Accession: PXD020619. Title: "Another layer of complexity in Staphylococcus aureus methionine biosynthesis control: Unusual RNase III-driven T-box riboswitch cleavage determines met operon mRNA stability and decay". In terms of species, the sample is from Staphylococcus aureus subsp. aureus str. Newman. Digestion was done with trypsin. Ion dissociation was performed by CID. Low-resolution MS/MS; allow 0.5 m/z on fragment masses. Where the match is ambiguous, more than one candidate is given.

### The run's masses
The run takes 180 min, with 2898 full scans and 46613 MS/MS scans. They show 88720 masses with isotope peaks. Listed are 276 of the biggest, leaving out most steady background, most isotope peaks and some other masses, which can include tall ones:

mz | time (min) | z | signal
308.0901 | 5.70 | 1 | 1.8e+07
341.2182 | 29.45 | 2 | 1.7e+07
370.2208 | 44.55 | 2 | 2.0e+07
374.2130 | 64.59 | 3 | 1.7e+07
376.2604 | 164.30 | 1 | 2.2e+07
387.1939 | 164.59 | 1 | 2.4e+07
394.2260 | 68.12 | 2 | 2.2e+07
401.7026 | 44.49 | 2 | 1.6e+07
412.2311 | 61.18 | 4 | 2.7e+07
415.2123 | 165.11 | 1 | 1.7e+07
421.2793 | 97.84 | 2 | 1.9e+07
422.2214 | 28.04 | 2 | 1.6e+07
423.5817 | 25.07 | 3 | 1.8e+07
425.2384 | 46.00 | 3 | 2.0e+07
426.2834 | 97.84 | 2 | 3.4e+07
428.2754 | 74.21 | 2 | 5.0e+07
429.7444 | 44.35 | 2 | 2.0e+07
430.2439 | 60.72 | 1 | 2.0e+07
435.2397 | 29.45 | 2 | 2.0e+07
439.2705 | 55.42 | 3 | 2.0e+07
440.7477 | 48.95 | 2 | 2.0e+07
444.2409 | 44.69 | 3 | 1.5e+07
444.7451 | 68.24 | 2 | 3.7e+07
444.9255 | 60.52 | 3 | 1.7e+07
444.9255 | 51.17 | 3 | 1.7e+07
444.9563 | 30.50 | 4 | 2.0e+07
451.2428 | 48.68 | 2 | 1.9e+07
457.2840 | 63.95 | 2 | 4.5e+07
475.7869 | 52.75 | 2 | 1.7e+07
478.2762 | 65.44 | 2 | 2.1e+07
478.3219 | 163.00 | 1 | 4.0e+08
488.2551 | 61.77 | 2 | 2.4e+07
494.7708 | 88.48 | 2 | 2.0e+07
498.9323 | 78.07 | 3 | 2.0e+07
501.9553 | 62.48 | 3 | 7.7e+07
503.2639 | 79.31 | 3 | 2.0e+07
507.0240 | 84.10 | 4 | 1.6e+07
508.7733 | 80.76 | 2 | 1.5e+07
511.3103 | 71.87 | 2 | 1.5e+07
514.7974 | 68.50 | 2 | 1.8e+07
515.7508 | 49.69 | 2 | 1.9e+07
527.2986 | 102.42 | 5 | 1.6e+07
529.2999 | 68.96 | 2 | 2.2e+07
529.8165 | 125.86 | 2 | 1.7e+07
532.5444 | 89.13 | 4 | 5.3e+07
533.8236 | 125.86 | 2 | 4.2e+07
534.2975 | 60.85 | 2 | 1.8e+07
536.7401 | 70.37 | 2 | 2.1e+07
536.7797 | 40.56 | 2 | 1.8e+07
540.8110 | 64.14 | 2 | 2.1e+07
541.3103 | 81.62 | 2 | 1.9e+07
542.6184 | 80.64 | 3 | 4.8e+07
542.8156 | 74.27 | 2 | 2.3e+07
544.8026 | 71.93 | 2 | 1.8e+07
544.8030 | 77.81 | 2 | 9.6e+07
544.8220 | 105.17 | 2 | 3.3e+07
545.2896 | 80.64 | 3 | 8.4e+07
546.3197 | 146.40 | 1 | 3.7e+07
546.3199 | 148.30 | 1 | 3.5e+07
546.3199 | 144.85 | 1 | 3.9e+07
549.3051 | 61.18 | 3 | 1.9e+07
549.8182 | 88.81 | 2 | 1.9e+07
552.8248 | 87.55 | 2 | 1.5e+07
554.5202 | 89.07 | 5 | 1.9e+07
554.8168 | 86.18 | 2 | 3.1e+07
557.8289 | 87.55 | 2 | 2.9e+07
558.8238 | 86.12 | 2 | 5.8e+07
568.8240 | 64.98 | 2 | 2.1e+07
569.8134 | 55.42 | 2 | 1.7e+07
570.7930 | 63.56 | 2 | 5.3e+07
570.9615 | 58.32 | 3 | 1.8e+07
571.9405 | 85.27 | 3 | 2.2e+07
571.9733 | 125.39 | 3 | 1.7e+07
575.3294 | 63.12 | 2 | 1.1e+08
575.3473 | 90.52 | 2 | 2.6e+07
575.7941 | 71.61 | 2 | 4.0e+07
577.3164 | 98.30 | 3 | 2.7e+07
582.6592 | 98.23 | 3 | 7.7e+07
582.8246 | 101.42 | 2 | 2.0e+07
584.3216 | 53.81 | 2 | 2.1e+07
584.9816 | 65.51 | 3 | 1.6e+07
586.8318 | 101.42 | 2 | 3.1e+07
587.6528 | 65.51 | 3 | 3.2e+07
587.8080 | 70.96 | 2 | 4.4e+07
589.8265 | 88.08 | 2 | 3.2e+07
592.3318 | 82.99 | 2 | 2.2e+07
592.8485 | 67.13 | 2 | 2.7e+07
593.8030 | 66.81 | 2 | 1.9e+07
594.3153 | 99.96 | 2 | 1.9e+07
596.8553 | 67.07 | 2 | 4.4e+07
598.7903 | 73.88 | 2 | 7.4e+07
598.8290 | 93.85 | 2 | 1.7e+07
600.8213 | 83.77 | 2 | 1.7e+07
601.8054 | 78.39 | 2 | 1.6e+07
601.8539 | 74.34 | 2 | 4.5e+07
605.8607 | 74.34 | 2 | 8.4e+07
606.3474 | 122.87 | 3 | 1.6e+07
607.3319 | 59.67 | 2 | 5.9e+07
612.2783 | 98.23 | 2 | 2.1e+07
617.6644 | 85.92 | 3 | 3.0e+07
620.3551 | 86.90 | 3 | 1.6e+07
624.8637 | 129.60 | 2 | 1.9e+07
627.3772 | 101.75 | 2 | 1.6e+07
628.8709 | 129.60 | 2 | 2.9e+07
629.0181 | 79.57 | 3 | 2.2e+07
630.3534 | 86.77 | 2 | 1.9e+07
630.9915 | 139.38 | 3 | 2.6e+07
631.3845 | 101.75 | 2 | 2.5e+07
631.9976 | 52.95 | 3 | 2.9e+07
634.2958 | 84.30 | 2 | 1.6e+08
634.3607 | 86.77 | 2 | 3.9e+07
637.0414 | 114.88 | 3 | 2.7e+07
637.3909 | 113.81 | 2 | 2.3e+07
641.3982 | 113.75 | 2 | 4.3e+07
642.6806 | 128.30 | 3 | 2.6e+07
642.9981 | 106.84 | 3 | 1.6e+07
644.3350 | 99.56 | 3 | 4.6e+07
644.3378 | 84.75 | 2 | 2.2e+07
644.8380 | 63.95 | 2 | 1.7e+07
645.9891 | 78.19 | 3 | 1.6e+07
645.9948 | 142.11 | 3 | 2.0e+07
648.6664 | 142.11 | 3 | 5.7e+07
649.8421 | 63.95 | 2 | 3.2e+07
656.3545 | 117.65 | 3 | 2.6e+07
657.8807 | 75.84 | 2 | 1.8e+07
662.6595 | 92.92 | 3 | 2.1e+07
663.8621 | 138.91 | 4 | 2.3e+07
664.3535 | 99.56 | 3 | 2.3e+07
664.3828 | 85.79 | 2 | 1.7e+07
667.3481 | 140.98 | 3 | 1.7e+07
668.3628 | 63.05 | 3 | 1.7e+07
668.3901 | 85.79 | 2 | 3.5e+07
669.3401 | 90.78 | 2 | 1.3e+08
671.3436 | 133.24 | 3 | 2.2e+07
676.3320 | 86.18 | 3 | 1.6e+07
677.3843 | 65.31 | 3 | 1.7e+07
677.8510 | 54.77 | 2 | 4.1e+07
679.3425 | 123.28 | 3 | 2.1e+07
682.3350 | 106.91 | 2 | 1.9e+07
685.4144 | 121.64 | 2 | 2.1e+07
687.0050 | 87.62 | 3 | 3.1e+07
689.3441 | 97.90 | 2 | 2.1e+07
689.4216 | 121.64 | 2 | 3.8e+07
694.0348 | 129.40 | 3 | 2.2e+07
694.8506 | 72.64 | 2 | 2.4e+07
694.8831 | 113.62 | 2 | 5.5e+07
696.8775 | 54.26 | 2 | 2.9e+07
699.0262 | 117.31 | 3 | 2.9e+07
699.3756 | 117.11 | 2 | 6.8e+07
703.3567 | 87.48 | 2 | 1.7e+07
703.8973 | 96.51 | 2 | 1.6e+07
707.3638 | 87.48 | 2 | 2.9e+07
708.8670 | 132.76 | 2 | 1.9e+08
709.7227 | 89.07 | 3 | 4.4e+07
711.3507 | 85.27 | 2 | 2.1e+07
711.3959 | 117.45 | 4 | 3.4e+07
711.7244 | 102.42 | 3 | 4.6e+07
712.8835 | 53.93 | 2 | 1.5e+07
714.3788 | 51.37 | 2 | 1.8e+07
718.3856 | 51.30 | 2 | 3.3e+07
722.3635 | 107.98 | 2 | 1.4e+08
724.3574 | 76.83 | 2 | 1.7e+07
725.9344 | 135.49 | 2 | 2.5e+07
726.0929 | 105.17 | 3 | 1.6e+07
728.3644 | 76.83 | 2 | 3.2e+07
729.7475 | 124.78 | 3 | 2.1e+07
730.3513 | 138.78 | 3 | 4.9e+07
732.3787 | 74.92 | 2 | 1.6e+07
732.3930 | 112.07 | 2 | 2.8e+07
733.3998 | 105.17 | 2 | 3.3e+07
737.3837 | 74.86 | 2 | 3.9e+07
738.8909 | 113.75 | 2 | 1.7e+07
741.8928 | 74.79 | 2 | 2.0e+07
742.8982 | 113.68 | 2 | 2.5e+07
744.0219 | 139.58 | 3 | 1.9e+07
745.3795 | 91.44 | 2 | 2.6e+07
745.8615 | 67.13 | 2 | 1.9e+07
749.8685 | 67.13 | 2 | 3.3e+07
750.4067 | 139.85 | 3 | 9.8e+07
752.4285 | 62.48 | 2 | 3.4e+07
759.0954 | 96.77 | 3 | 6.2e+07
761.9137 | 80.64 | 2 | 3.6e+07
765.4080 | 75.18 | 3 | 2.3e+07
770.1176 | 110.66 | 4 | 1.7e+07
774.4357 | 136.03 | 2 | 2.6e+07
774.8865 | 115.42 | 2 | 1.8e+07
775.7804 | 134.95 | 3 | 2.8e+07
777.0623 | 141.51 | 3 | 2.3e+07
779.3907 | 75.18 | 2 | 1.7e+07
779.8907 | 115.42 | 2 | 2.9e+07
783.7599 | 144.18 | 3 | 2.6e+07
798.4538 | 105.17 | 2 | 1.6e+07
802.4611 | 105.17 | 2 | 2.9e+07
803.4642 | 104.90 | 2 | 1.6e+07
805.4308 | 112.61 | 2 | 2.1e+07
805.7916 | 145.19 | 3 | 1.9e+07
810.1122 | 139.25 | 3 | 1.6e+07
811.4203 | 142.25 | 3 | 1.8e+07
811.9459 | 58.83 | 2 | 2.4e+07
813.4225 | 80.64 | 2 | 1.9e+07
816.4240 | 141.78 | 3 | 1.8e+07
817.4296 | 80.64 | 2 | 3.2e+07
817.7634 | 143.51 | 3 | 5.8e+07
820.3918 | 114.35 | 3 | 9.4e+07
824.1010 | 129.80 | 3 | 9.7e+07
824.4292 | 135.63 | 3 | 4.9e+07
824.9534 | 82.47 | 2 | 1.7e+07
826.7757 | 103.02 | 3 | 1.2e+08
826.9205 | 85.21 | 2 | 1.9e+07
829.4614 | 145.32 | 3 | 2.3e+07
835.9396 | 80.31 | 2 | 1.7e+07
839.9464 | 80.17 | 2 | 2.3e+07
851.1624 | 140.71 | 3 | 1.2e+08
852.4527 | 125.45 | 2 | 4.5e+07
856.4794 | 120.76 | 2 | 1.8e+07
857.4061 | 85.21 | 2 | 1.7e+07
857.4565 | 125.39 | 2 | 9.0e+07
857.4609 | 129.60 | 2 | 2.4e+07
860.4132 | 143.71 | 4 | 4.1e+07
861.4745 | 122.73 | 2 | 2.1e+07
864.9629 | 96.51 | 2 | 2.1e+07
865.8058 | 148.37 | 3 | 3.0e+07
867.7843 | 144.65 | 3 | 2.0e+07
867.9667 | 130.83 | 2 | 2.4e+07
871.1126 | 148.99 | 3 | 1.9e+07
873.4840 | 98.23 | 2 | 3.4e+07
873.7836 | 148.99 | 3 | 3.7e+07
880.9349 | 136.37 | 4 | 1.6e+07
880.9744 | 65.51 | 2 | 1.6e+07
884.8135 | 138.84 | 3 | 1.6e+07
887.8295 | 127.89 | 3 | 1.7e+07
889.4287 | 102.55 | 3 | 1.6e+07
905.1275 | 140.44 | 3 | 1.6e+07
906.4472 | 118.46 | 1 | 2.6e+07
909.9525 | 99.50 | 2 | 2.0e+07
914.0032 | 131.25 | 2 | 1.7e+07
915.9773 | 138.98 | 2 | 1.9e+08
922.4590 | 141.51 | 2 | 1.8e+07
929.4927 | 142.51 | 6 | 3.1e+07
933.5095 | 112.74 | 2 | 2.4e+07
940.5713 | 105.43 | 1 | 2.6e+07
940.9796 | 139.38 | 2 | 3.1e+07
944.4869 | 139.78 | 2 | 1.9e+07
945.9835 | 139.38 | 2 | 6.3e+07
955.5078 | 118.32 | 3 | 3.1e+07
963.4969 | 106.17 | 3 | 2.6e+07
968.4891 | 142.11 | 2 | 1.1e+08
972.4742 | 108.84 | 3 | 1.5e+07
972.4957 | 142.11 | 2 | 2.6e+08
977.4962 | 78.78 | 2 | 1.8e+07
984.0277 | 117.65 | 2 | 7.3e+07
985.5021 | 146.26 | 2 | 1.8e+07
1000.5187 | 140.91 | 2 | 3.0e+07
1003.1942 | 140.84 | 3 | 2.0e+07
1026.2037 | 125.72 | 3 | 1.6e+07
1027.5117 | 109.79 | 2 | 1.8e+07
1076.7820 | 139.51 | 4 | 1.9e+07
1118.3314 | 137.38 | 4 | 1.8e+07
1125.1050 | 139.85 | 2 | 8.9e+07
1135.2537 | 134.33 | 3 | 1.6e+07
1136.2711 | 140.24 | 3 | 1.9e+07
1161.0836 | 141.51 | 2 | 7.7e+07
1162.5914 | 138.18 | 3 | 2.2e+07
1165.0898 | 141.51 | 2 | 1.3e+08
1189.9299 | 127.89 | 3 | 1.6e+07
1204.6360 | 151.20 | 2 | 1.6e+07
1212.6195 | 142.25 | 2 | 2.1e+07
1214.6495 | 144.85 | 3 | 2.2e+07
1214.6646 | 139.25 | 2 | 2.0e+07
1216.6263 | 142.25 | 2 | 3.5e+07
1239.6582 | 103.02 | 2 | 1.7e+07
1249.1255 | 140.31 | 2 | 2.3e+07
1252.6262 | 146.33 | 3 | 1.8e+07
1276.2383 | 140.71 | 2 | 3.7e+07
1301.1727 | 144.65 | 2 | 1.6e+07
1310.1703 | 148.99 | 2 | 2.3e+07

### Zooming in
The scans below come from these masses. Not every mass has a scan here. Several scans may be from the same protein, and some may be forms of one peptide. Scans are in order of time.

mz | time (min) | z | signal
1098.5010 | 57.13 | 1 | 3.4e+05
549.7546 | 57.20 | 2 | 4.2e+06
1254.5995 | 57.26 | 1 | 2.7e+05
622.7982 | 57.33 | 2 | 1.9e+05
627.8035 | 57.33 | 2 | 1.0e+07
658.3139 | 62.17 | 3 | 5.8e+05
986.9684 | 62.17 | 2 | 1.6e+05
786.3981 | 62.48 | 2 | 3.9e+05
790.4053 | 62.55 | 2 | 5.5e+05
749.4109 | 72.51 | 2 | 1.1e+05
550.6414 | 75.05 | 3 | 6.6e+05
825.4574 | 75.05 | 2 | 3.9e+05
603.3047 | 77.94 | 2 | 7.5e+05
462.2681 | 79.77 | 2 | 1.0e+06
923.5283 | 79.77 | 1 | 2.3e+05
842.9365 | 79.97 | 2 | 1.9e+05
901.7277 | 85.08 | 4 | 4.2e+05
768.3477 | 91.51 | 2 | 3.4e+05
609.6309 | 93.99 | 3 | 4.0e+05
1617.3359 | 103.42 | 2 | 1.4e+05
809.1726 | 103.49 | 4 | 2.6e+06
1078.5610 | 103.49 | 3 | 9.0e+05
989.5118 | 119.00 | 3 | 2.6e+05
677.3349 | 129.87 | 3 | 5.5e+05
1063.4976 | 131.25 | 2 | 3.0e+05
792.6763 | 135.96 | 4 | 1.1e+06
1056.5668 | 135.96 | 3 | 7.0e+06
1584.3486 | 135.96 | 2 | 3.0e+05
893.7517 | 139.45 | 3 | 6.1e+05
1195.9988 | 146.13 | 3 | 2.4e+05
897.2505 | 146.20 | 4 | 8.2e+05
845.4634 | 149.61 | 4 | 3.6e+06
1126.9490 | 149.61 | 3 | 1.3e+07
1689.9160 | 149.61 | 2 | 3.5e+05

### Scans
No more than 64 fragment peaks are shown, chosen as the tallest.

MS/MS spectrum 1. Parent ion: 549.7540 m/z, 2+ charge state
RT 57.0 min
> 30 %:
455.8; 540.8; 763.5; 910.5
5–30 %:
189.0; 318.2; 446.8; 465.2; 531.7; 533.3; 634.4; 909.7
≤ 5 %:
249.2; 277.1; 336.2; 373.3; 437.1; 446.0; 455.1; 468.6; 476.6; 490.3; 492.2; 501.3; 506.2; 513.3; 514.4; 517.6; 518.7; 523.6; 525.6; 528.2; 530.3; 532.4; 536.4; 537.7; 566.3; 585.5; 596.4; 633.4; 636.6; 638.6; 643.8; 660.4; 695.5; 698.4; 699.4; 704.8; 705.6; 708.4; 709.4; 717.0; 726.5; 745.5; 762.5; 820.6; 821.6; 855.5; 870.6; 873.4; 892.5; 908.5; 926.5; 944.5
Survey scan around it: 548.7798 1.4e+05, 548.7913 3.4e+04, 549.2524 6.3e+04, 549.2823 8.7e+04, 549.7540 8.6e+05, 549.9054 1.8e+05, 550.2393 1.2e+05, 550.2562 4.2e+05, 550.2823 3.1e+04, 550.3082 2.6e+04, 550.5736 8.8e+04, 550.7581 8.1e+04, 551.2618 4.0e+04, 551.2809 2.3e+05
Matches: {"STFETC(cam)FAK(+8)": 0.99}
Source protein: homocysteine desulfhydrase (NWMN_0351, A0A0H3KEB2)
Labelled peaks: b2 (189.0); b3-H2O (318.2); y3 (373.3); y7-H2O^2 (446.8); y7^2 (455.8); b4 (465.2); y8^2 (506.2); y4 (533.3); parent-H2O^2 (540.8); y5 (634.4); a6 (698.4); b6-H2O (708.4); b6-H2O+i (709.4); b6 (726.5); y6 (763.5); y7-H2O (892.5); y7 (910.5); b8-H2O (926.5); b8 (944.5)

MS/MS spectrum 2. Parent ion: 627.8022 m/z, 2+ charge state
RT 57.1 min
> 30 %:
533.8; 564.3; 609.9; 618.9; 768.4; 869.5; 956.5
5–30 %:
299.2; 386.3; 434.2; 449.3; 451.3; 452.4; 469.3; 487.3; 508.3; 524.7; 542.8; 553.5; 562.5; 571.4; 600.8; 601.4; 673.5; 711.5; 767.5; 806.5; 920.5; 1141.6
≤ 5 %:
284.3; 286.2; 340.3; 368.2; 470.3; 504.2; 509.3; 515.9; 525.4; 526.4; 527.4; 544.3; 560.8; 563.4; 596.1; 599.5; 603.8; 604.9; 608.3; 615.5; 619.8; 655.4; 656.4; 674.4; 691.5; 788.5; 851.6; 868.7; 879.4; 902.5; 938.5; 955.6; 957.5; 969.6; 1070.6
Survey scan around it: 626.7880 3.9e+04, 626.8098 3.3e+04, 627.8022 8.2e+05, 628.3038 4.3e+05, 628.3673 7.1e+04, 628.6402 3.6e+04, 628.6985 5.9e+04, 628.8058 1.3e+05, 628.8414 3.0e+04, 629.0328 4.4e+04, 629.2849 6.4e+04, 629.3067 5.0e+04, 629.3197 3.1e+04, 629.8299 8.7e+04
Matches: {"LGQSTGFDYTR(+10)": 0.99}
Source protein: homocysteine desulfhydrase (NWMN_0351, A0A0H3KEB2)
Labelled peaks: y2 (286.2); b3 (299.2); b4-H2O (368.2); b4 (386.3); y3 (449.3); b5-H2O (469.3); b5 (487.3); b6-NH3 (527.4); y9^2 (542.8); b6 (544.3); y4 (564.3); y10^2 (571.4); parent-H2O^2 (618.9); b7 (691.5); y5 (711.5); y6 (768.4); b8-H2O (788.5); b8 (806.5); y7 (869.5); y8-H2O (938.5); y8 (956.5); y8+i (957.5); b9 (969.6); b10 (1070.6); y10 (1141.6)

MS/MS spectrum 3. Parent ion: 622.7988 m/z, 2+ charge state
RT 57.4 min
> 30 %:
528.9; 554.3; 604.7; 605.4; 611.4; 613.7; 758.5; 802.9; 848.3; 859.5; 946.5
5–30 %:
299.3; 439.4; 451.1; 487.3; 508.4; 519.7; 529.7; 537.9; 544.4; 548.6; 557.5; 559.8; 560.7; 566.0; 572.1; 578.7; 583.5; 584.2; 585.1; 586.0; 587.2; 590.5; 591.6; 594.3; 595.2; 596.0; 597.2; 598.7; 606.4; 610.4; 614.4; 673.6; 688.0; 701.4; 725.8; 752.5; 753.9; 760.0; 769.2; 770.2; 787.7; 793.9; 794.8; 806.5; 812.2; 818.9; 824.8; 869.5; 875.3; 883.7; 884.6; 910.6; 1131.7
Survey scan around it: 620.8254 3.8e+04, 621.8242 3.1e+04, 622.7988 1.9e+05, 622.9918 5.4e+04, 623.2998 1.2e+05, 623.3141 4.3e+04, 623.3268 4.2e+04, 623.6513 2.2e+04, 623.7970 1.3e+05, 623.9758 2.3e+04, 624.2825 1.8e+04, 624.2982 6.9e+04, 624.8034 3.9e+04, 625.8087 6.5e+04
Compared with scan 2, this peptide measures about 10.01 Da lighter. Recurring here: scan 2's b3, b5, b6 and b8. Moved by the same mass: that scan's y3 to 439.4, y4 to 554.3, y5 to 701.4, y6 to 758.5, y7 to 859.5.
Matches: {"LGQSTGFDYTR": 0.99}
Source protein: homocysteine desulfhydrase (NWMN_0351, A0A0H3KEB2)
Labelled peaks: b3 (299.3); y3 (439.4); b5 (487.3); y9^2 (537.9); b6 (544.4); y4 (554.3); parent-H2O^2 (613.7); b7-H2O (673.6); y5 (701.4); y6 (758.5); b8 (806.5); y7 (859.5); y8 (946.5); y10 (1131.7)

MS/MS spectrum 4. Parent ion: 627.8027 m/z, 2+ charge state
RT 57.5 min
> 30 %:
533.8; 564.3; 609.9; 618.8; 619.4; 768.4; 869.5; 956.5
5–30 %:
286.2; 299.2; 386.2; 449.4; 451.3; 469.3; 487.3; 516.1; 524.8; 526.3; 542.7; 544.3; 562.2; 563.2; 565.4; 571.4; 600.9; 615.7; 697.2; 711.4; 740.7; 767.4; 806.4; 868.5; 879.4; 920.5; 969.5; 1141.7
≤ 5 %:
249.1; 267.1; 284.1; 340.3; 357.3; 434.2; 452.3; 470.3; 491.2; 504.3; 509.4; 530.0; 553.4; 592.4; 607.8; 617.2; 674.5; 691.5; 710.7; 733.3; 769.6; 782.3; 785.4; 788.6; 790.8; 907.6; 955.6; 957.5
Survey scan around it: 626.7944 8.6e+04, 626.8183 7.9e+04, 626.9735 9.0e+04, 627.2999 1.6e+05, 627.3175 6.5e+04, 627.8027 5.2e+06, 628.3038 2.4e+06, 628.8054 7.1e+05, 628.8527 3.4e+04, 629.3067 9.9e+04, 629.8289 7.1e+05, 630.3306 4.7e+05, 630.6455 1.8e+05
The same precursor as scan 2 and at about the same time. The peaks in common include scan 2's y4, y5, y6, y7, y8, y9^2, y10 and y10^2.
Matches: {"LGQSTGFDYTR(+10)": 0.99}
Source protein: homocysteine desulfhydrase (NWMN_0351, A0A0H3KEB2)
Labelled peaks: y2 (286.2); b3 (299.2); b4 (386.2); y3 (449.4); b5-H2O (469.3); b5 (487.3); b6-H2O (526.3); y9-H2O^2 (533.8); y9^2 (542.7); b6 (544.3); y4 (564.3); y4+i (565.4); y10^2 (571.4); parent-H2O^2 (618.8); b7-NH3 (674.5); b7 (691.5); y5 (711.4); y6 (768.4); y6+i (769.6); b8 (806.4); y7 (869.5); y8 (956.5); y8+i (957.5); b9 (969.5); y10 (1141.7)

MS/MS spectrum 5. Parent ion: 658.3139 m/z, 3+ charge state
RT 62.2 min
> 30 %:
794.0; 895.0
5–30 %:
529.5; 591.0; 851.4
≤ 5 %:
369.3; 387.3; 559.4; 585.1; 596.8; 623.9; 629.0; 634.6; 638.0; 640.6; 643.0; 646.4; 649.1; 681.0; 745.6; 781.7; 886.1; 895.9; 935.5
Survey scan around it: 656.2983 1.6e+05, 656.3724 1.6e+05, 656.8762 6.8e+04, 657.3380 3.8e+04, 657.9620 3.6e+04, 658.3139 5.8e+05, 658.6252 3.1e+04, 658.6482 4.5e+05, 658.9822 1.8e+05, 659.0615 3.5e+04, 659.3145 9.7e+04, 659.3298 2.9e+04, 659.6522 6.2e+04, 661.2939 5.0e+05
Matches: {"ALSDPEFNEQYK(+8)EQMK(+8)": 0.90}
Source protein: Thymidylate synthase (thyA, A6QGX8)
Labelled peaks: b4-H2O (369.3); y14-H2O^3 (591.0); y12^2 (794.0); y13^2 (851.4); y14-H2O^2 (886.1); y14^2 (895.0)

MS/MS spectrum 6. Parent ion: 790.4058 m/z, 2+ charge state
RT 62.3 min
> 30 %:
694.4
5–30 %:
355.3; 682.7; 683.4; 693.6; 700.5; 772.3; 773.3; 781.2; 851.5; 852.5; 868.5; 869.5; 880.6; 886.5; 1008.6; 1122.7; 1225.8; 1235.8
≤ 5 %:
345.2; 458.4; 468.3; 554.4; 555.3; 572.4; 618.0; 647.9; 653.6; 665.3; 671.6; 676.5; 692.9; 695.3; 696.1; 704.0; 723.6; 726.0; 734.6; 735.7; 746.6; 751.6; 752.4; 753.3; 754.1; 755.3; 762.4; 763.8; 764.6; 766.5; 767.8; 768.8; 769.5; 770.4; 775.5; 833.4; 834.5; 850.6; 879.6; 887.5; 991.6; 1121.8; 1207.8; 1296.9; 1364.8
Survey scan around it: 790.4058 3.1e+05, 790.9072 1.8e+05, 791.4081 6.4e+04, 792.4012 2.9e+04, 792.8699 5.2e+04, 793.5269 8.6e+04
Matches: {"SQELNQSVPEIAEK(+8)": 0.99}
Source protein: Cysteine--tRNA ligase (cysS, A6QEI2)
Labelled peaks: b3 (345.2); y3 (355.3); b4 (458.4); y4 (468.3); b5-H2O (554.4); b5 (572.4); y6-H2O (676.5); y12^2 (682.7); b6-NH3 (683.4); y6 (694.4); y6+i (695.3); b6 (700.5); b7-H2O (769.5); b7-NH3 (770.4); y7-H2O (775.5); b8-H2O (868.5); y8 (880.6); b8 (886.5); b8+i (887.5); y9-NH3 (991.6); y9 (1008.6); y10 (1122.7); b11-H2O (1207.8); b11 (1225.8); y11 (1235.8); b12 (1296.9); y12 (1364.8)

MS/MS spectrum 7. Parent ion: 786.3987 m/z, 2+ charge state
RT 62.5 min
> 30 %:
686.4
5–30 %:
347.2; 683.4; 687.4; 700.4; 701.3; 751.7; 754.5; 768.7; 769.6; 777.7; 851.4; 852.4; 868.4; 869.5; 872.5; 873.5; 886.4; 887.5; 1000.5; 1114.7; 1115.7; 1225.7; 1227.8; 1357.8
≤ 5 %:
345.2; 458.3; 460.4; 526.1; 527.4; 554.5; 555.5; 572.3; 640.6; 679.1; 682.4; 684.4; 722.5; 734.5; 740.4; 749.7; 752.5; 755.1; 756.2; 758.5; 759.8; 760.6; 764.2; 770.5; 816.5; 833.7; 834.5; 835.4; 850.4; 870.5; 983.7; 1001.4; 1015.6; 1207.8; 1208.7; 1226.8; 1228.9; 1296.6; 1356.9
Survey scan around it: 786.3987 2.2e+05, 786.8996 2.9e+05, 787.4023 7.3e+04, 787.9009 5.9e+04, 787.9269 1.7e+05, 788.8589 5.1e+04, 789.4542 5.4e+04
Relative to scan 6, the neutral mass is about 8.01 Da lighter. The peaks in common include scan 6's b3, b4, b6, b8, b11 and b12. Moved by the same mass: that scan's y3 to 347.2, y4 to 460.4, y6 to 686.4, y8 to 872.5, y9 to 1000.5.
Matches: {"SQELNQSVPEIAEK": 0.99}
Source protein: Cysteine--tRNA ligase (cysS, A6QEI2)
Labelled peaks: b3 (345.2); y3 (347.2); b4 (458.3); y4 (460.4); b5-H2O (554.5); y12^2 (679.1); b6-H2O (682.4); b6-NH3 (683.4); b6-NH3+i (684.4); y6 (686.4); y6+i (687.4); b6 (700.4); b8-H2O (868.4); y8 (872.5); y8+i (873.5); b8 (886.4); b8+i (887.5); y9 (1000.5); y9+i (1001.4); y10 (1114.7); y10+i (1115.7); b11-NH3 (1208.7); b11 (1225.7); b11+i (1226.8); y11 (1227.8); y11+i (1228.9); b12 (1296.6)

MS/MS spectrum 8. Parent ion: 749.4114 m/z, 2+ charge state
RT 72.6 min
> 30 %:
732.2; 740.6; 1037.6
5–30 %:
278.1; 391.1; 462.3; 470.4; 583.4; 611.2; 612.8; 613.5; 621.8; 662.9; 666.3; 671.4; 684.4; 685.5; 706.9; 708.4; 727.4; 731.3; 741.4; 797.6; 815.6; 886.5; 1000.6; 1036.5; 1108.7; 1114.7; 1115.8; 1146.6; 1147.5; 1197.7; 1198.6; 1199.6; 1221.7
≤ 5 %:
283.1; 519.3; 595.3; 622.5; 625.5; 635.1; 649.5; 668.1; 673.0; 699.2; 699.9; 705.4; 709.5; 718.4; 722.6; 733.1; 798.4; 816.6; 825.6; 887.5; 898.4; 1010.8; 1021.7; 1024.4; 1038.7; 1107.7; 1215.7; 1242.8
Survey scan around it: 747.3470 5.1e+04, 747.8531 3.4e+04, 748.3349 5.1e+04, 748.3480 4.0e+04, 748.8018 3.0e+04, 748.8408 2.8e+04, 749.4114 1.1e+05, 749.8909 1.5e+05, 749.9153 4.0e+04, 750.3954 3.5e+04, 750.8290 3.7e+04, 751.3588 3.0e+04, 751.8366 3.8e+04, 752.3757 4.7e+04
Matches: {"VGVQNNAMTITLTK(+8)": 0.99}
Source protein: Transcription-repair-coupling factor (mfd, Q99WA0)
Labelled peaks: y4 (470.4); y5 (583.4); b6-NH3 (595.3); y11-H2O^2 (612.8); y11^2 (621.8); b7-NH3 (666.3); y12^2 (671.4); y6 (684.4); y6+i (685.5); y13^2 (699.9); parent-H2O^2 (740.6); parent-NH3^2 (741.4); y7-H2O (797.6); y7 (815.6); y7+i (816.6); y8 (886.5); b9-NH3 (898.4); y9 (1000.6); y10 (1114.7); y10+i (1115.8)

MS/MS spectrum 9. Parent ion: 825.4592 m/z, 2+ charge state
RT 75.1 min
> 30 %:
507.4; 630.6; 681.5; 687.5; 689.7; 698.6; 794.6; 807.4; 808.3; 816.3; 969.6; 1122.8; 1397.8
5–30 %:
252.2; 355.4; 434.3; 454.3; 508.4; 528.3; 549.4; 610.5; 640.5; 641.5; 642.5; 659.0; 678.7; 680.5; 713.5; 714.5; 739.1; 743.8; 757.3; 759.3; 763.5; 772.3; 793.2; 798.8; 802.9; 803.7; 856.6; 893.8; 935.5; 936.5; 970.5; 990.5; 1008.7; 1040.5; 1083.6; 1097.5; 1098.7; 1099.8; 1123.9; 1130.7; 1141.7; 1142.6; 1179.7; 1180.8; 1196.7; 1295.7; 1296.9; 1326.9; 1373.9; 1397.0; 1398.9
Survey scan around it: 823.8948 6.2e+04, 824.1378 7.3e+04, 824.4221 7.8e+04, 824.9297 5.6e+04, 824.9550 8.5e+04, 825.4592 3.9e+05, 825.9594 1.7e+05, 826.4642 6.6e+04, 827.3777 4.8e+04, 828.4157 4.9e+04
Matches: {"YIGGHNDVLAGVVTVK(+8)": 0.99}
Source protein: homocysteine desulfhydrase (NWMN_0351, A0A0H3KEB2)
Labelled peaks: y3 (355.4); y4 (454.3); b5 (528.3); b11^2 (549.4); y6 (610.5); y12^2 (630.6); y13^2 (659.0); y7 (681.5); y14^2 (687.5); b7 (757.3); y8 (794.6); parent-H2O^2 (816.3); b8 (856.6); y9 (893.8); b9 (969.6); b9+i (970.5); y10 (1008.7); b10 (1040.5); b11 (1097.5); b11+i (1098.7); y11 (1122.8); y11+i (1123.9); b12 (1196.7); b13 (1295.7); b13+i (1296.9); y14 (1373.9)

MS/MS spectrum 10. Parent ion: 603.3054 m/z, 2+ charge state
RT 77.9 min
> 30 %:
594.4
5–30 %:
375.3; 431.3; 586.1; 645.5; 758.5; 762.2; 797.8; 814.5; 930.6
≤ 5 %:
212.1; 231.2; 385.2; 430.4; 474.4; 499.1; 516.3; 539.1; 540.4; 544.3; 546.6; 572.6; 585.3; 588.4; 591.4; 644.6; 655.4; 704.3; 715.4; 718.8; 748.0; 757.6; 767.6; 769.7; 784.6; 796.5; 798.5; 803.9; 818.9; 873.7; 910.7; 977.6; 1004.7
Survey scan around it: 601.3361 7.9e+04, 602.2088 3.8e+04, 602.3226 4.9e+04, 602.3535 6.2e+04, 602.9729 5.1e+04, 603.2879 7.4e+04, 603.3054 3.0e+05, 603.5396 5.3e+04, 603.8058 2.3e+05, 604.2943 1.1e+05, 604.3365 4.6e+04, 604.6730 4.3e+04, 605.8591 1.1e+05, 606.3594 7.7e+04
Matches: {"QFGDLGNVYGK(+8)": 0.99}
Source protein: Thymidylate synthase (thyA, A6QGX8)
Labelled peaks: y3 (375.3); b4-NH3 (431.3); b5-NH3 (544.3); y5 (588.4); parent-H2O^2 (594.4); y6 (645.5); y7 (758.5); b8-NH3 (814.5); y9 (930.6)

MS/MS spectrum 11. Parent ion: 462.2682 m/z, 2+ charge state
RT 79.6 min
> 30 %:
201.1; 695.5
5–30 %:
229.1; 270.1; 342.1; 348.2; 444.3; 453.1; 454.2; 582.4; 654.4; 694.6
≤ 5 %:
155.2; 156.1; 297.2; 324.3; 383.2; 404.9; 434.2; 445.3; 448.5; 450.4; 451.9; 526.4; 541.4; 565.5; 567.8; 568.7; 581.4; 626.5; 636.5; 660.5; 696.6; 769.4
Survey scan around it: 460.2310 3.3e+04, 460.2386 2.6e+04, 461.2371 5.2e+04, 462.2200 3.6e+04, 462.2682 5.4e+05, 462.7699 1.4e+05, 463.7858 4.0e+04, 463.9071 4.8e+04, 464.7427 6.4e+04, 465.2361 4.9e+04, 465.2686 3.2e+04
Matches: {"DIIQALDK(+8)": 0.99}
Source protein: homocysteine desulfhydrase (NWMN_0351, A0A0H3KEB2)
Labelled peaks: a2 (201.1); b2 (229.1); y2 (270.1); b3 (342.1); y6^2 (348.2); y3 (383.2); b5 (541.4); y5 (582.4); b6 (654.4); y6 (695.5); y6+i (696.6); b7 (769.4)

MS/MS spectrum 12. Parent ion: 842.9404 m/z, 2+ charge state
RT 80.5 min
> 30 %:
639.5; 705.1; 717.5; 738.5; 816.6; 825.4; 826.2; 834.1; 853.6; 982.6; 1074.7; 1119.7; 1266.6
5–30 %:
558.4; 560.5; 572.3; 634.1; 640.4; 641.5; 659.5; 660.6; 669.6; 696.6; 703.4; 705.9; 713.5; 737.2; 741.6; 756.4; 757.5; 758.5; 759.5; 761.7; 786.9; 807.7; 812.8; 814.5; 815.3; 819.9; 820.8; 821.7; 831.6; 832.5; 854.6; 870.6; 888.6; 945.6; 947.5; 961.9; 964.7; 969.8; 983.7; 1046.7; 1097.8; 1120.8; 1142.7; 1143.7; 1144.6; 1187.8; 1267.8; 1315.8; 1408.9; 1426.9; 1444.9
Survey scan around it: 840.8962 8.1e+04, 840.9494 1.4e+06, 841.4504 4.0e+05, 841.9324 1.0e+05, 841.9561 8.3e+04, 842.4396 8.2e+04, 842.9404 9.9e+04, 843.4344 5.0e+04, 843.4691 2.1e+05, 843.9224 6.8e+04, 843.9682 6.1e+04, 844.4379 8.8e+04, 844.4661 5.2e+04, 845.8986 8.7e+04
Matches: {"YIAAFHEDVGALNVR(+10)": 0.99}
Source protein: Cysteine--tRNA ligase (cysS, A6QEI2)
Labelled peaks: y10^2 (560.5); y11^2 (634.1); y6 (639.5); y6+i (640.4); y12^2 (669.6); b6 (703.4); y13^2 (705.1); y7 (738.5); y14^2 (761.7); b7-H2O (814.5); b7 (832.5); parent-H2O^2 (834.1); y8 (853.6); y8+i (854.6); b8 (947.5); y9 (982.6); y9+i (983.7); b9 (1046.7); y10 (1119.7); y10+i (1120.8); y11 (1266.6); y11+i (1267.8); y13 (1408.9)

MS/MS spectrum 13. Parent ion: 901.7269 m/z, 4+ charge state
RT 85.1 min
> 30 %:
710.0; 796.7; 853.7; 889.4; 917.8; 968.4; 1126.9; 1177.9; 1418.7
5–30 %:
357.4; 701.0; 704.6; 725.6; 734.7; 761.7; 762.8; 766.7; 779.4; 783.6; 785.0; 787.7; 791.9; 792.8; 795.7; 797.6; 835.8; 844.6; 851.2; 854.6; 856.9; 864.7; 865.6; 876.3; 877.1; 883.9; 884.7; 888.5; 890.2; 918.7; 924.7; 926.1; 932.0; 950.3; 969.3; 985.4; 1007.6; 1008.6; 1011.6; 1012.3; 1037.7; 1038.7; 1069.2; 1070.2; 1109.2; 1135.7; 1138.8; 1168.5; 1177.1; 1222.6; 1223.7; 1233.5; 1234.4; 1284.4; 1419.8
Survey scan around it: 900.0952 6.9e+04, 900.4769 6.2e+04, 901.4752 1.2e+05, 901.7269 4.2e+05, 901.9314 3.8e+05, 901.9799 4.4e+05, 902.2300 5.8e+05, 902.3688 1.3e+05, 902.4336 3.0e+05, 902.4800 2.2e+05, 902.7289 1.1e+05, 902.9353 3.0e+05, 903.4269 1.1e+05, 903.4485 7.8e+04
Matches: {"MK(+8)DTQLAQITLTDDSTGAIANPIHLSTAYK(+8)HPK(+8)": 0.90}
Source protein: homocysteine desulfhydrase (NWMN_0351, A0A0H3KEB2)
Labelled peaks: y12^2 (704.6); b13^2 (734.7); y13^2 (761.7); b14^2 (791.9); b15^2 (835.8); y15^2 (853.7); y24^3 (856.9); b16-H2O^2 (877.1); y16^2 (889.4); y17^2 (917.8); b18^2 (950.3); y18^2 (968.4); y19^2 (1011.6); b9 (1037.7); y20^2 (1069.2); y21^2 (1126.9); b10 or b22-H2O^2 (1138.8); y22^2 (1177.1); y24^2 (1284.4)

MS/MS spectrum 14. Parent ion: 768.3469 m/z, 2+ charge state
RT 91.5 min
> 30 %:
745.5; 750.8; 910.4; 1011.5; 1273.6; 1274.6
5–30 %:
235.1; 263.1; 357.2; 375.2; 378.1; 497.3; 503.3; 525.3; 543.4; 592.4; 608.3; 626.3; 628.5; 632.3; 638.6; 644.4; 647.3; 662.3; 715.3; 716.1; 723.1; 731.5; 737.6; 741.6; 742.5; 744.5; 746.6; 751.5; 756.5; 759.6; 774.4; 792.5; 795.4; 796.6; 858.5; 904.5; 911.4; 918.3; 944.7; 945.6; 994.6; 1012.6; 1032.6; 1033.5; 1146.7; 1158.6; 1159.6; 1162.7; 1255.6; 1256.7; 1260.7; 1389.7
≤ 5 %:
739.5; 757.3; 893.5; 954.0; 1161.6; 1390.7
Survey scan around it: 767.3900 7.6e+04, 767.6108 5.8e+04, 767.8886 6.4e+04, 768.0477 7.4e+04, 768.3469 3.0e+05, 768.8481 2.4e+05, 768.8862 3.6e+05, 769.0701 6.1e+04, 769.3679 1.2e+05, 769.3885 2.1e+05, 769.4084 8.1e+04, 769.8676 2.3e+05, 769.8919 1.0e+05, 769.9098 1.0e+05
Matches: {"YVDFTDYEQVEK": 0.99}
Source protein: homocysteine desulfhydrase (NWMN_0351, A0A0H3KEB2)
Labelled peaks: a2 (235.1); b2 (263.1); y3-H2O (357.2); y3 (375.2); b3 (378.1); a4 (497.3); y4 (503.3); b4 (525.3); b5-H2O (608.3); b5 (626.3); y10-H2O^2 (628.5); y5 (632.3); parent-H2O^2 (759.6); y6 (795.4); y6+i (796.6); y7-NH3 (893.5); b7 (904.5); y7 (910.4); y7+i (911.4); y8-NH3 (994.6); y8 (1011.5); y8+i (1012.6); y9 (1158.6); y9+i (1159.6); b9 (1161.6); y10-H2O (1255.6); y10-H2O+i (1256.7); b10 (1260.7); y10 (1273.6); y10+i (1274.6); b11 (1389.7); b11+i (1390.7)

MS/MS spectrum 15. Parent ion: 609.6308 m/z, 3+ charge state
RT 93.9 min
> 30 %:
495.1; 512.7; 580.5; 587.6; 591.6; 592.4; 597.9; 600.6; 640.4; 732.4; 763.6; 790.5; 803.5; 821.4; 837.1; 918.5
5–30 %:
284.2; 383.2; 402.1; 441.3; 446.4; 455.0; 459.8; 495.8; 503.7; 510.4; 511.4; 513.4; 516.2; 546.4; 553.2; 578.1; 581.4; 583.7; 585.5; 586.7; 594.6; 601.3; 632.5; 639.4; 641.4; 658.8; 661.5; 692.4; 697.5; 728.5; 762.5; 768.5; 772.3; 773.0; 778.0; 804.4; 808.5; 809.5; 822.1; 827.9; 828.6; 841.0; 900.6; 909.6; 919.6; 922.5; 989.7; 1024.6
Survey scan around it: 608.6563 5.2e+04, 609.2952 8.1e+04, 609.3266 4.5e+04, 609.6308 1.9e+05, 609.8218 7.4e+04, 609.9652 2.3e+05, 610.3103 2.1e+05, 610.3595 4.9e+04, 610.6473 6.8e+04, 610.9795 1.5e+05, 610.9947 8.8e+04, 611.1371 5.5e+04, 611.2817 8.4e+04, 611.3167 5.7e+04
Matches: {"FK(+8)YVDFTDYEQVEK(+8)": 0.99}
Source protein: homocysteine desulfhydrase (NWMN_0351, A0A0H3KEB2)
Labelled peaks: y2 or b2 (284.2); y3 (383.2); y7^2 (459.8); y8^2 (510.4); y4 (511.4); b8^2 (512.7); b4 (546.4); y9^2 (583.7); b9-H2O^2 (585.5); b9^2 (594.6); y5 (640.4); b10^2 (658.8); b5 (661.5); b12-H2O^2 or y12-H2O^2 (763.6); b6-H2O (790.5); y6 (803.5); y6+i (804.4); b6 (808.5); b6+i (809.5); b13^2 (837.1); b7 (909.6); y7 (918.5); y7+i (919.6); b8 (1024.6)

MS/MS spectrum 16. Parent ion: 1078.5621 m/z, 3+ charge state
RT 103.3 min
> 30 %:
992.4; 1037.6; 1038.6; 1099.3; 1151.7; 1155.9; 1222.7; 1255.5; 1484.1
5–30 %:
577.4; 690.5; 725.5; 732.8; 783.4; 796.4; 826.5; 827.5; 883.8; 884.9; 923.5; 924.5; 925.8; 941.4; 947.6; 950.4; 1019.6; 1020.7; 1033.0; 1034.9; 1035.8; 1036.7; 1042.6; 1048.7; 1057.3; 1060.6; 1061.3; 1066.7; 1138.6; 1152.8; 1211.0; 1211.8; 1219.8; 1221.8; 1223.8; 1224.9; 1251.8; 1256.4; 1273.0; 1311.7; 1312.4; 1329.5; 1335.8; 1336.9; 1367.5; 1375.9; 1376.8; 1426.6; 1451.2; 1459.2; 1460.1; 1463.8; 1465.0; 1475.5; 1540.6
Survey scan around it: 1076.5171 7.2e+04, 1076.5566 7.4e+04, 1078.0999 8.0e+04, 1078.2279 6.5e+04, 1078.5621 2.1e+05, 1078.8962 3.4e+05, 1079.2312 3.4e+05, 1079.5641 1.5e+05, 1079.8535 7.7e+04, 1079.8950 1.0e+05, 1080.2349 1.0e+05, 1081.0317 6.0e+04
Matches: {"MK(+8)DTQLAQITLTDDSTGAIANPIHLSTAYK(+8)": 0.99}
Source protein: homocysteine desulfhydrase (NWMN_0351, A0A0H3KEB2)
Labelled peaks: y5 (577.4); y6 (690.5); b6 or b13-H2O^2 (725.5); b7 (796.4); y16^2 or b15-H2O^2 (826.5); y7 (827.5); b8 (924.5); y19^2 (992.4); b9-H2O or y9-H2O (1019.6); y9 or b9 (1037.6); y20^2 (1048.7); y21^2 or b21^2 (1099.3); b10 or b22-H2O^2 (1138.6); y10 (1151.7); y10+i (1152.8); y22^2 (1155.9); y23^2 (1219.8); y11 (1222.7); y11+i (1223.8); b11 (1251.8); y24^2 (1255.5); b24^2 (1273.0); y25^2 (1311.7); b25^2 (1329.5); y12 (1335.8); y12+i (1336.9); y26^2 (1375.9); y27^2 (1426.6); y14 (1463.8); y14+i (1465.0); y28^2 (1484.1); b29^2 (1540.6)

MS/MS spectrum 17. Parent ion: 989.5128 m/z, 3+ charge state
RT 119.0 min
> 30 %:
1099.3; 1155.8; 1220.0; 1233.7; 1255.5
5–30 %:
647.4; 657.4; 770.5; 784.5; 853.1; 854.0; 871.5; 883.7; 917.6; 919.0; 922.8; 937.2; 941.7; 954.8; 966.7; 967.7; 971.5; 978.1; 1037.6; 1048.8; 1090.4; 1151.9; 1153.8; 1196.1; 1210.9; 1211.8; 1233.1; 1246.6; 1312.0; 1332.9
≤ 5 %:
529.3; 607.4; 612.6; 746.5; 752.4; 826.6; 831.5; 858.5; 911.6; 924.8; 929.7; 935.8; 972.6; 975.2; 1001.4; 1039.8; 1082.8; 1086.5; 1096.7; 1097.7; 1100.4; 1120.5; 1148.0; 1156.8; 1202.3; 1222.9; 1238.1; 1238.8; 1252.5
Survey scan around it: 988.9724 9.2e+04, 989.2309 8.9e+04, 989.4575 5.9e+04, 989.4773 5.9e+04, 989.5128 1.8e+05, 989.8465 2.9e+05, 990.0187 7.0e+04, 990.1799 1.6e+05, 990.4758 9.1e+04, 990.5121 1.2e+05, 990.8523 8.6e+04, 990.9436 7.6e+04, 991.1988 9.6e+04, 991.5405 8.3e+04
Relative to scan 16, this peptide measures about 267.15 Da lighter. Shared peaks include that scan's y20^2, y22^2, y23^2, y24^2 and y25^2. Moved by the same mass: scan 16's b7 to 529.3 (b5 here), b8 to 657.4 (b6 here).
Matches: {"DTQLAQITLTDDSTGAIANPIHLSTAYK(+8)": 0.99}
Source protein: homocysteine desulfhydrase (NWMN_0351, A0A0H3KEB2)
Labelled peaks: b5 (529.3); b6 (657.4); b7 (770.5); y16^2 (826.6); b8 (871.5); y17^2 (883.7); y18^2 (941.7); b9-H2O (966.7); b9-H2O+i (967.7); y9 (1037.6); y20^2 (1048.8); y21^2 (1099.3); y22^2 (1155.8); y23-H2O^2 (1210.9); y23^2 (1220.0); y24^2 (1255.5); y25^2 (1312.0)

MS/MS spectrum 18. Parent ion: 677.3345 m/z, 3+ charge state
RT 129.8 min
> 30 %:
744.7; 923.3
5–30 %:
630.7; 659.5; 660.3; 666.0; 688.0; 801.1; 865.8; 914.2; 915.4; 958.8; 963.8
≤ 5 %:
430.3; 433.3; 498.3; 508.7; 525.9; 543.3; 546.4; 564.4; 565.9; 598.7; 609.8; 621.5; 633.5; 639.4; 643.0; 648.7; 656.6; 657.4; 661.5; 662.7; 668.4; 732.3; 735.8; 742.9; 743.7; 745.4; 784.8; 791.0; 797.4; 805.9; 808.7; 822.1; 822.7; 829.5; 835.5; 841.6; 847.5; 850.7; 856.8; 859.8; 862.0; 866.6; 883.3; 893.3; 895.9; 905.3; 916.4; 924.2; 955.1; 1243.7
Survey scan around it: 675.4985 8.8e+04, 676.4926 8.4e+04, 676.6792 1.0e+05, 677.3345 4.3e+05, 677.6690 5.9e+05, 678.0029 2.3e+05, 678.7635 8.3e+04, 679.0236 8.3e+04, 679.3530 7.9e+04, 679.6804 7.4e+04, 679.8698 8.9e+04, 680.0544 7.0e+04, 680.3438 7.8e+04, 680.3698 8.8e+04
Matches: {"NADELLDEDVEKLIEER": 0.99}
Source protein: Cysteine--tRNA ligase (cysS, A6QEI2)
Labelled peaks: b4 (430.3); b5 (543.3); y4 (546.4); y9^2 (565.9); y10^2 (630.7); y5 (659.5); y11^2 (688.0); y12^2 (744.7); y13^2 (801.1); y14^2 (865.8); y15-H2O^2 (914.2); y15^2 (923.3); y16^2 (958.8)

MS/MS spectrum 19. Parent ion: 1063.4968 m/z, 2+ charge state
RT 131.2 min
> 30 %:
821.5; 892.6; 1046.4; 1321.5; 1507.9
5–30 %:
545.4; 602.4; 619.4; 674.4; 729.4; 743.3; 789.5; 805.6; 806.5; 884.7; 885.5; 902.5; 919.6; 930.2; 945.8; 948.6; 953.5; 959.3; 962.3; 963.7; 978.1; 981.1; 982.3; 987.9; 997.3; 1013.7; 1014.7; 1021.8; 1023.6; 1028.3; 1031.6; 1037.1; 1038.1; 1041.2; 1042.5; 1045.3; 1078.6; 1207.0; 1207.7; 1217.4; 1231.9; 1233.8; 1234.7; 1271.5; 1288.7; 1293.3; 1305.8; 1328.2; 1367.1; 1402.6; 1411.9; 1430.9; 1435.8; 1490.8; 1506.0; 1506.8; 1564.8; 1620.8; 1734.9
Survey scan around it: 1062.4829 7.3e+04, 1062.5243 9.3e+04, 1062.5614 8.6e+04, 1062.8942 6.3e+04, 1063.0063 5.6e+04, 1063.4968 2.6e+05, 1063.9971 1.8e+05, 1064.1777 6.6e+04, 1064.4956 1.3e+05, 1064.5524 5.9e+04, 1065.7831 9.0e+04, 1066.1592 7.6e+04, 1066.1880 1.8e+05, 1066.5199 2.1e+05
Matches: {"YNNNIWNEWAFENYIK(+8)": 0.99}
Source protein: Thymidylate synthase (thyA, A6QGX8)
Labelled peaks: y4 (545.4); b5-NH3 (602.4); b5 (619.4); y5 (674.4); b6 (805.6); y6 (821.5); y7 (892.6); b7-NH3 (902.5); b7 (919.6); b8-NH3 (1031.6); y8 (1078.6); y9 (1207.7); b9-NH3 (1217.4); b9 (1234.7); b10-NH3 (1288.7); b10 (1305.8); y10 (1321.5); b11-NH3 (1435.8); y11-NH3 (1490.8); y11 (1507.9); b12-NH3 (1564.8); y12 (1620.8); y13 (1734.9)

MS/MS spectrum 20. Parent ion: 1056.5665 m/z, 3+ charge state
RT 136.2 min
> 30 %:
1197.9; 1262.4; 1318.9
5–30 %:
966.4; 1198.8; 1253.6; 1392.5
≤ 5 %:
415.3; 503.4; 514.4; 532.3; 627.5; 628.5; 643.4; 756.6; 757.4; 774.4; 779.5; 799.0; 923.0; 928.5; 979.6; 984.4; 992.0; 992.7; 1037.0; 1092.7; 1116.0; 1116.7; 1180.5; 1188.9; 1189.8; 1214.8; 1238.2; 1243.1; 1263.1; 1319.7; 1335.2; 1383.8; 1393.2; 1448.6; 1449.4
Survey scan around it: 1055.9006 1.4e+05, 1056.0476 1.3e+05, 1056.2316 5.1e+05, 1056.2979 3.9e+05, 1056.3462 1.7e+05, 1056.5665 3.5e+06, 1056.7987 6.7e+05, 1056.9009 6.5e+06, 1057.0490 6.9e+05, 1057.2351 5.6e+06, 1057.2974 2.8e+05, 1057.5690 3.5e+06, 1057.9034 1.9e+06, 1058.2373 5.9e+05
Matches: {"TVALFIEPISNPQMIAIDVK(+8)PYYQLC(cam)K(+8)": 0.90}
Source protein: homocysteine desulfhydrase (NWMN_0351, A0A0H3KEB2)
Labelled peaks: b5-H2O (514.4); b6-H2O (627.5); b6-H2O+i (628.5); b7-H2O (756.6); b7 (774.4); y18^2 (1092.7); y20-H2O^2 (1188.9); y20^2 (1197.9); y9 (1214.8); y21-NH3^2 or y21-H2O^2 (1253.6); y21^2 (1262.4); y22^2 (1318.9); y23^2 (1392.5)

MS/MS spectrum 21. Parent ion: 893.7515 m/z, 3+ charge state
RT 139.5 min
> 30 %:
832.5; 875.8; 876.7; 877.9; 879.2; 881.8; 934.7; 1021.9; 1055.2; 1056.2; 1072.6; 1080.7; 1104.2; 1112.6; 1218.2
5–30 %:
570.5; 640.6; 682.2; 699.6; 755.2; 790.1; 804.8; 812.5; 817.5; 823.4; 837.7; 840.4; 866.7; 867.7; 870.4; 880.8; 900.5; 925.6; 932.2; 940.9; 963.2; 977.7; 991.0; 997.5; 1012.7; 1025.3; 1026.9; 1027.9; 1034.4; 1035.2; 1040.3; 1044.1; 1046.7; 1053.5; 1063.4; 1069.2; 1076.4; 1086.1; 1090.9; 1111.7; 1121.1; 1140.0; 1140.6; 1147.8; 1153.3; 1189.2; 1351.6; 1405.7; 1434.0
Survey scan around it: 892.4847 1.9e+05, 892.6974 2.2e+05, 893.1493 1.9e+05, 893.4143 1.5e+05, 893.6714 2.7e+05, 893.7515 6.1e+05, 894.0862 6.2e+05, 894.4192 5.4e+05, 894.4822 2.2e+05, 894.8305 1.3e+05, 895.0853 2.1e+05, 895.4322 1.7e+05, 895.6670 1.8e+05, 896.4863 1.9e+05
Matches: {"MLNSFDAAYHSLC(cam)EEVLEIGNTR(+10)": 0.40}
Source protein: Thymidylate synthase (thyA, A6QGX8), if the peptide is right
Labelled peaks: y5 (570.5); y6 (699.6); y7 (812.5); b15-H2O^2 (875.8); b16-H2O^2 (925.6); b16^2 (934.7); b17^2 (991.0); y18^2 (1044.1); b18^2 (1055.2); b20^2 (1140.6); y21^2 (1218.2)

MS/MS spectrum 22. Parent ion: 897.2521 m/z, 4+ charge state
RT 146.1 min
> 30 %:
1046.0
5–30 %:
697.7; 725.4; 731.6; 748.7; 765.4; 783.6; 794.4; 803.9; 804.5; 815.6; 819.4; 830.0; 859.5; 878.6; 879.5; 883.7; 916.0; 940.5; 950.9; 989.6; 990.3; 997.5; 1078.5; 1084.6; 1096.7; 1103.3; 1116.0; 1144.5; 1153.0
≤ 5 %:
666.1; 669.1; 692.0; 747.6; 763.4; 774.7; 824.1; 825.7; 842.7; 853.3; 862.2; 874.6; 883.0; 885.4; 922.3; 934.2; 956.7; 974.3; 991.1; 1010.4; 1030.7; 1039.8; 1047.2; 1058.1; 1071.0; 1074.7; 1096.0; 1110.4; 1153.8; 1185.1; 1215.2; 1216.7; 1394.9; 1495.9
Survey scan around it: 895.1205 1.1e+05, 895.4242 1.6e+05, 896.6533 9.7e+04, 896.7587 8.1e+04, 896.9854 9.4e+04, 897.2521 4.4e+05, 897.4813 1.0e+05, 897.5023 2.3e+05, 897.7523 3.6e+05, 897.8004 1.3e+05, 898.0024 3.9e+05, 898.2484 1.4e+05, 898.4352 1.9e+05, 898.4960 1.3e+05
Matches: {"AK(+8)GLLSIIDNTFLTPYLSTPLAEGADIVLHSATK(+8)": 0.90}
Source protein: homocysteine desulfhydrase (NWMN_0351, A0A0H3KEB2)
Labelled peaks: y20^3 or b13^2 (697.7); y21^3 (731.6); b14^2 (748.7); y7 (763.4); b8 (804.5); y17^2 or y8-NH3 (859.5); y18^2 (916.0); y20^2 (1046.0); y21^2 (1096.7); y22^2 (1153.0); b13 (1394.9)

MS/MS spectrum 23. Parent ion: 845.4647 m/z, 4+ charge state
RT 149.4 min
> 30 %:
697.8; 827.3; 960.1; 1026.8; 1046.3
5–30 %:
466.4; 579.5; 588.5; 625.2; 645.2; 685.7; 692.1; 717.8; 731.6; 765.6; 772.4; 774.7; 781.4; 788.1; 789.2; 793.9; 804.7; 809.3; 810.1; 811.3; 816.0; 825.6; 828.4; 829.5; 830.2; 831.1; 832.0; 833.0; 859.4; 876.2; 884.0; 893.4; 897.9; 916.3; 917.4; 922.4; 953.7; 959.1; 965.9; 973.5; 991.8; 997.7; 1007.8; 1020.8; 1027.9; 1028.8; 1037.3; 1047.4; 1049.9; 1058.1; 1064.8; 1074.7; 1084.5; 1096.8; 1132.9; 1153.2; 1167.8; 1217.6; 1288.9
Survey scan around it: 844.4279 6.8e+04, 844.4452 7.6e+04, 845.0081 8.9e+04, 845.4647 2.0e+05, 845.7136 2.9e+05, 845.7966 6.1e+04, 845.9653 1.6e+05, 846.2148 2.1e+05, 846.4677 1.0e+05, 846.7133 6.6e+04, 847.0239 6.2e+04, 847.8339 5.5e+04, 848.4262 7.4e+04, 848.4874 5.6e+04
Compared with scan 22, this peptide measures about 207.15 Da lighter. Shared peaks include that scan's y18^2, y20^2, y21^2 and y22^2.
Matches: {"GLLSIIDNTFLTPYLSTPLAEGADIVLHSATK(+8)": 0.90}
Source protein: homocysteine desulfhydrase (NWMN_0351, A0A0H3KEB2)
Labelled peaks: b5-H2O (466.4); y20^3 (697.8); y16^2 (816.0); y17^2 or y8-NH3 (859.4); y18^2 (916.3); y19^2 (997.7); y20^2 (1046.3); b10 (1074.7); y21^2 (1096.8); y22^2 (1153.2); b12 (1288.9)

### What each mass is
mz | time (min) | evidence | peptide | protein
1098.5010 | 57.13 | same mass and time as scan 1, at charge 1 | STFETC(cam)FAK(+8) | homocysteine desulfhydrase (A0A0H3KEB2)
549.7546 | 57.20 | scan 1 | STFETC(cam)FAK(+8) | homocysteine desulfhydrase (A0A0H3KEB2)
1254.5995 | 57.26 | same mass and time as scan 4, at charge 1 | LGQSTGFDYTR(+10) | homocysteine desulfhydrase (A0A0H3KEB2)
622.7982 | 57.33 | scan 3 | LGQSTGFDYTR | homocysteine desulfhydrase (A0A0H3KEB2)
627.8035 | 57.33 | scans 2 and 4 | LGQSTGFDYTR(+10) | homocysteine desulfhydrase (A0A0H3KEB2)
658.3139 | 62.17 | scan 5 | ALSDPEFNEQYK(+8)EQMK(+8) | thyA
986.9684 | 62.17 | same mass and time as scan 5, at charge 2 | ALSDPEFNEQYK(+8)EQMK(+8) | thyA
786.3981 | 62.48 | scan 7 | SQELNQSVPEIAEK | cysS
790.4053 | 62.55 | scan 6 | SQELNQSVPEIAEK(+8) | cysS
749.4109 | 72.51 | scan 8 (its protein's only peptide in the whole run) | VGVQNNAMTITLTK(+8) | mfd (rests on one peptide)
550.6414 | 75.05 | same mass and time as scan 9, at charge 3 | YIGGHNDVLAGVVTVK(+8) | homocysteine desulfhydrase (A0A0H3KEB2)
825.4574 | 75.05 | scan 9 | YIGGHNDVLAGVVTVK(+8) | homocysteine desulfhydrase (A0A0H3KEB2)
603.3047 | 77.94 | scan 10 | QFGDLGNVYGK(+8) | thyA
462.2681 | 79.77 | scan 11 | DIIQALDK(+8) | homocysteine desulfhydrase (A0A0H3KEB2)
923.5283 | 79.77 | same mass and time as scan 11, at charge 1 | DIIQALDK(+8) | homocysteine desulfhydrase (A0A0H3KEB2)
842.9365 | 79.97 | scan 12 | YIAAFHEDVGALNVR(+10) | cysS
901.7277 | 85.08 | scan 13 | MK(+8)DTQLAQITLTDDSTGAIANPIHLSTAYK(+8)HPK(+8) | homocysteine desulfhydrase (A0A0H3KEB2)
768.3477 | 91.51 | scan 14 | YVDFTDYEQVEK | homocysteine desulfhydrase (A0A0H3KEB2)
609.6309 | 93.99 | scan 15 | FK(+8)YVDFTDYEQVEK(+8) | homocysteine desulfhydrase (A0A0H3KEB2)
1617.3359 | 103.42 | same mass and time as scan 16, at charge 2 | MK(+8)DTQLAQITLTDDSTGAIANPIHLSTAYK(+8) | homocysteine desulfhydrase (A0A0H3KEB2)
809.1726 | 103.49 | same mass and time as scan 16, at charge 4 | MK(+8)DTQLAQITLTDDSTGAIANPIHLSTAYK(+8) | homocysteine desulfhydrase (A0A0H3KEB2)
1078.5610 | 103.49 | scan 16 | MK(+8)DTQLAQITLTDDSTGAIANPIHLSTAYK(+8) | homocysteine desulfhydrase (A0A0H3KEB2)
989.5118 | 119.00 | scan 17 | DTQLAQITLTDDSTGAIANPIHLSTAYK(+8) | homocysteine desulfhydrase (A0A0H3KEB2)
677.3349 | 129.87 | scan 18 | NADELLDEDVEKLIEER | cysS
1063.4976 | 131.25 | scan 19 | YNNNIWNEWAFENYIK(+8) | thyA
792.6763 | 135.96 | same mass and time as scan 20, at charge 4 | TVALFIEPISNPQMIAIDVK(+8)PYYQLC(cam)K(+8) | homocysteine desulfhydrase (A0A0H3KEB2)
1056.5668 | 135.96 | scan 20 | TVALFIEPISNPQMIAIDVK(+8)PYYQLC(cam)K(+8) | homocysteine desulfhydrase (A0A0H3KEB2)
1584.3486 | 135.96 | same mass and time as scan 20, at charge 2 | TVALFIEPISNPQMIAIDVK(+8)PYYQLC(cam)K(+8) | homocysteine desulfhydrase (A0A0H3KEB2)
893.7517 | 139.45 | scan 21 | MLNSFDAAYHSLC(cam)EEVLEIGNTR(+10) (only a guess) | thyA, if the peptide is right
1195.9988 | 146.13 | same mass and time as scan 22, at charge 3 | AK(+8)GLLSIIDNTFLTPYLSTPLAEGADIVLHSATK(+8) | homocysteine desulfhydrase (A0A0H3KEB2)
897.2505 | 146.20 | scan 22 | AK(+8)GLLSIIDNTFLTPYLSTPLAEGADIVLHSATK(+8) | homocysteine desulfhydrase (A0A0H3KEB2)
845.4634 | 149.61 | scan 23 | GLLSIIDNTFLTPYLSTPLAEGADIVLHSATK(+8) | homocysteine desulfhydrase (A0A0H3KEB2)
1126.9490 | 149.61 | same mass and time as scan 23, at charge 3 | GLLSIIDNTFLTPYLSTPLAEGADIVLHSATK(+8) | homocysteine desulfhydrase (A0A0H3KEB2)
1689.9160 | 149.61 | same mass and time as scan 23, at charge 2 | GLLSIIDNTFLTPYLSTPLAEGADIVLHSATK(+8) | homocysteine desulfhydrase (A0A0H3KEB2)

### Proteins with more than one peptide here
- Scans 1, 2, 3, 4, 9, 11, 13, 14, 15, 16, 17, 20, 22 and 23: 12 peptides of homocysteine desulfhydrase (NWMN_0351, A0A0H3KEB2). These scans cover residues 1-44, 51-59, 114-127, 133-209 and 353-360 of its 367 residues.
- Scans 5, 10 and 19: 3 peptides of Thymidylate synthase (thyA, A6QGX8). These scans cover residues 80-95, 111-126 and 141-151 of its 318 residues. Scan 21 may belong here too.
- Scans 6, 7, 12 and 18: 3 peptides of Cysteine--tRNA ligase (cysS, A6QEI2). These scans cover residues 78-106 and 412-428 of its 466 residues.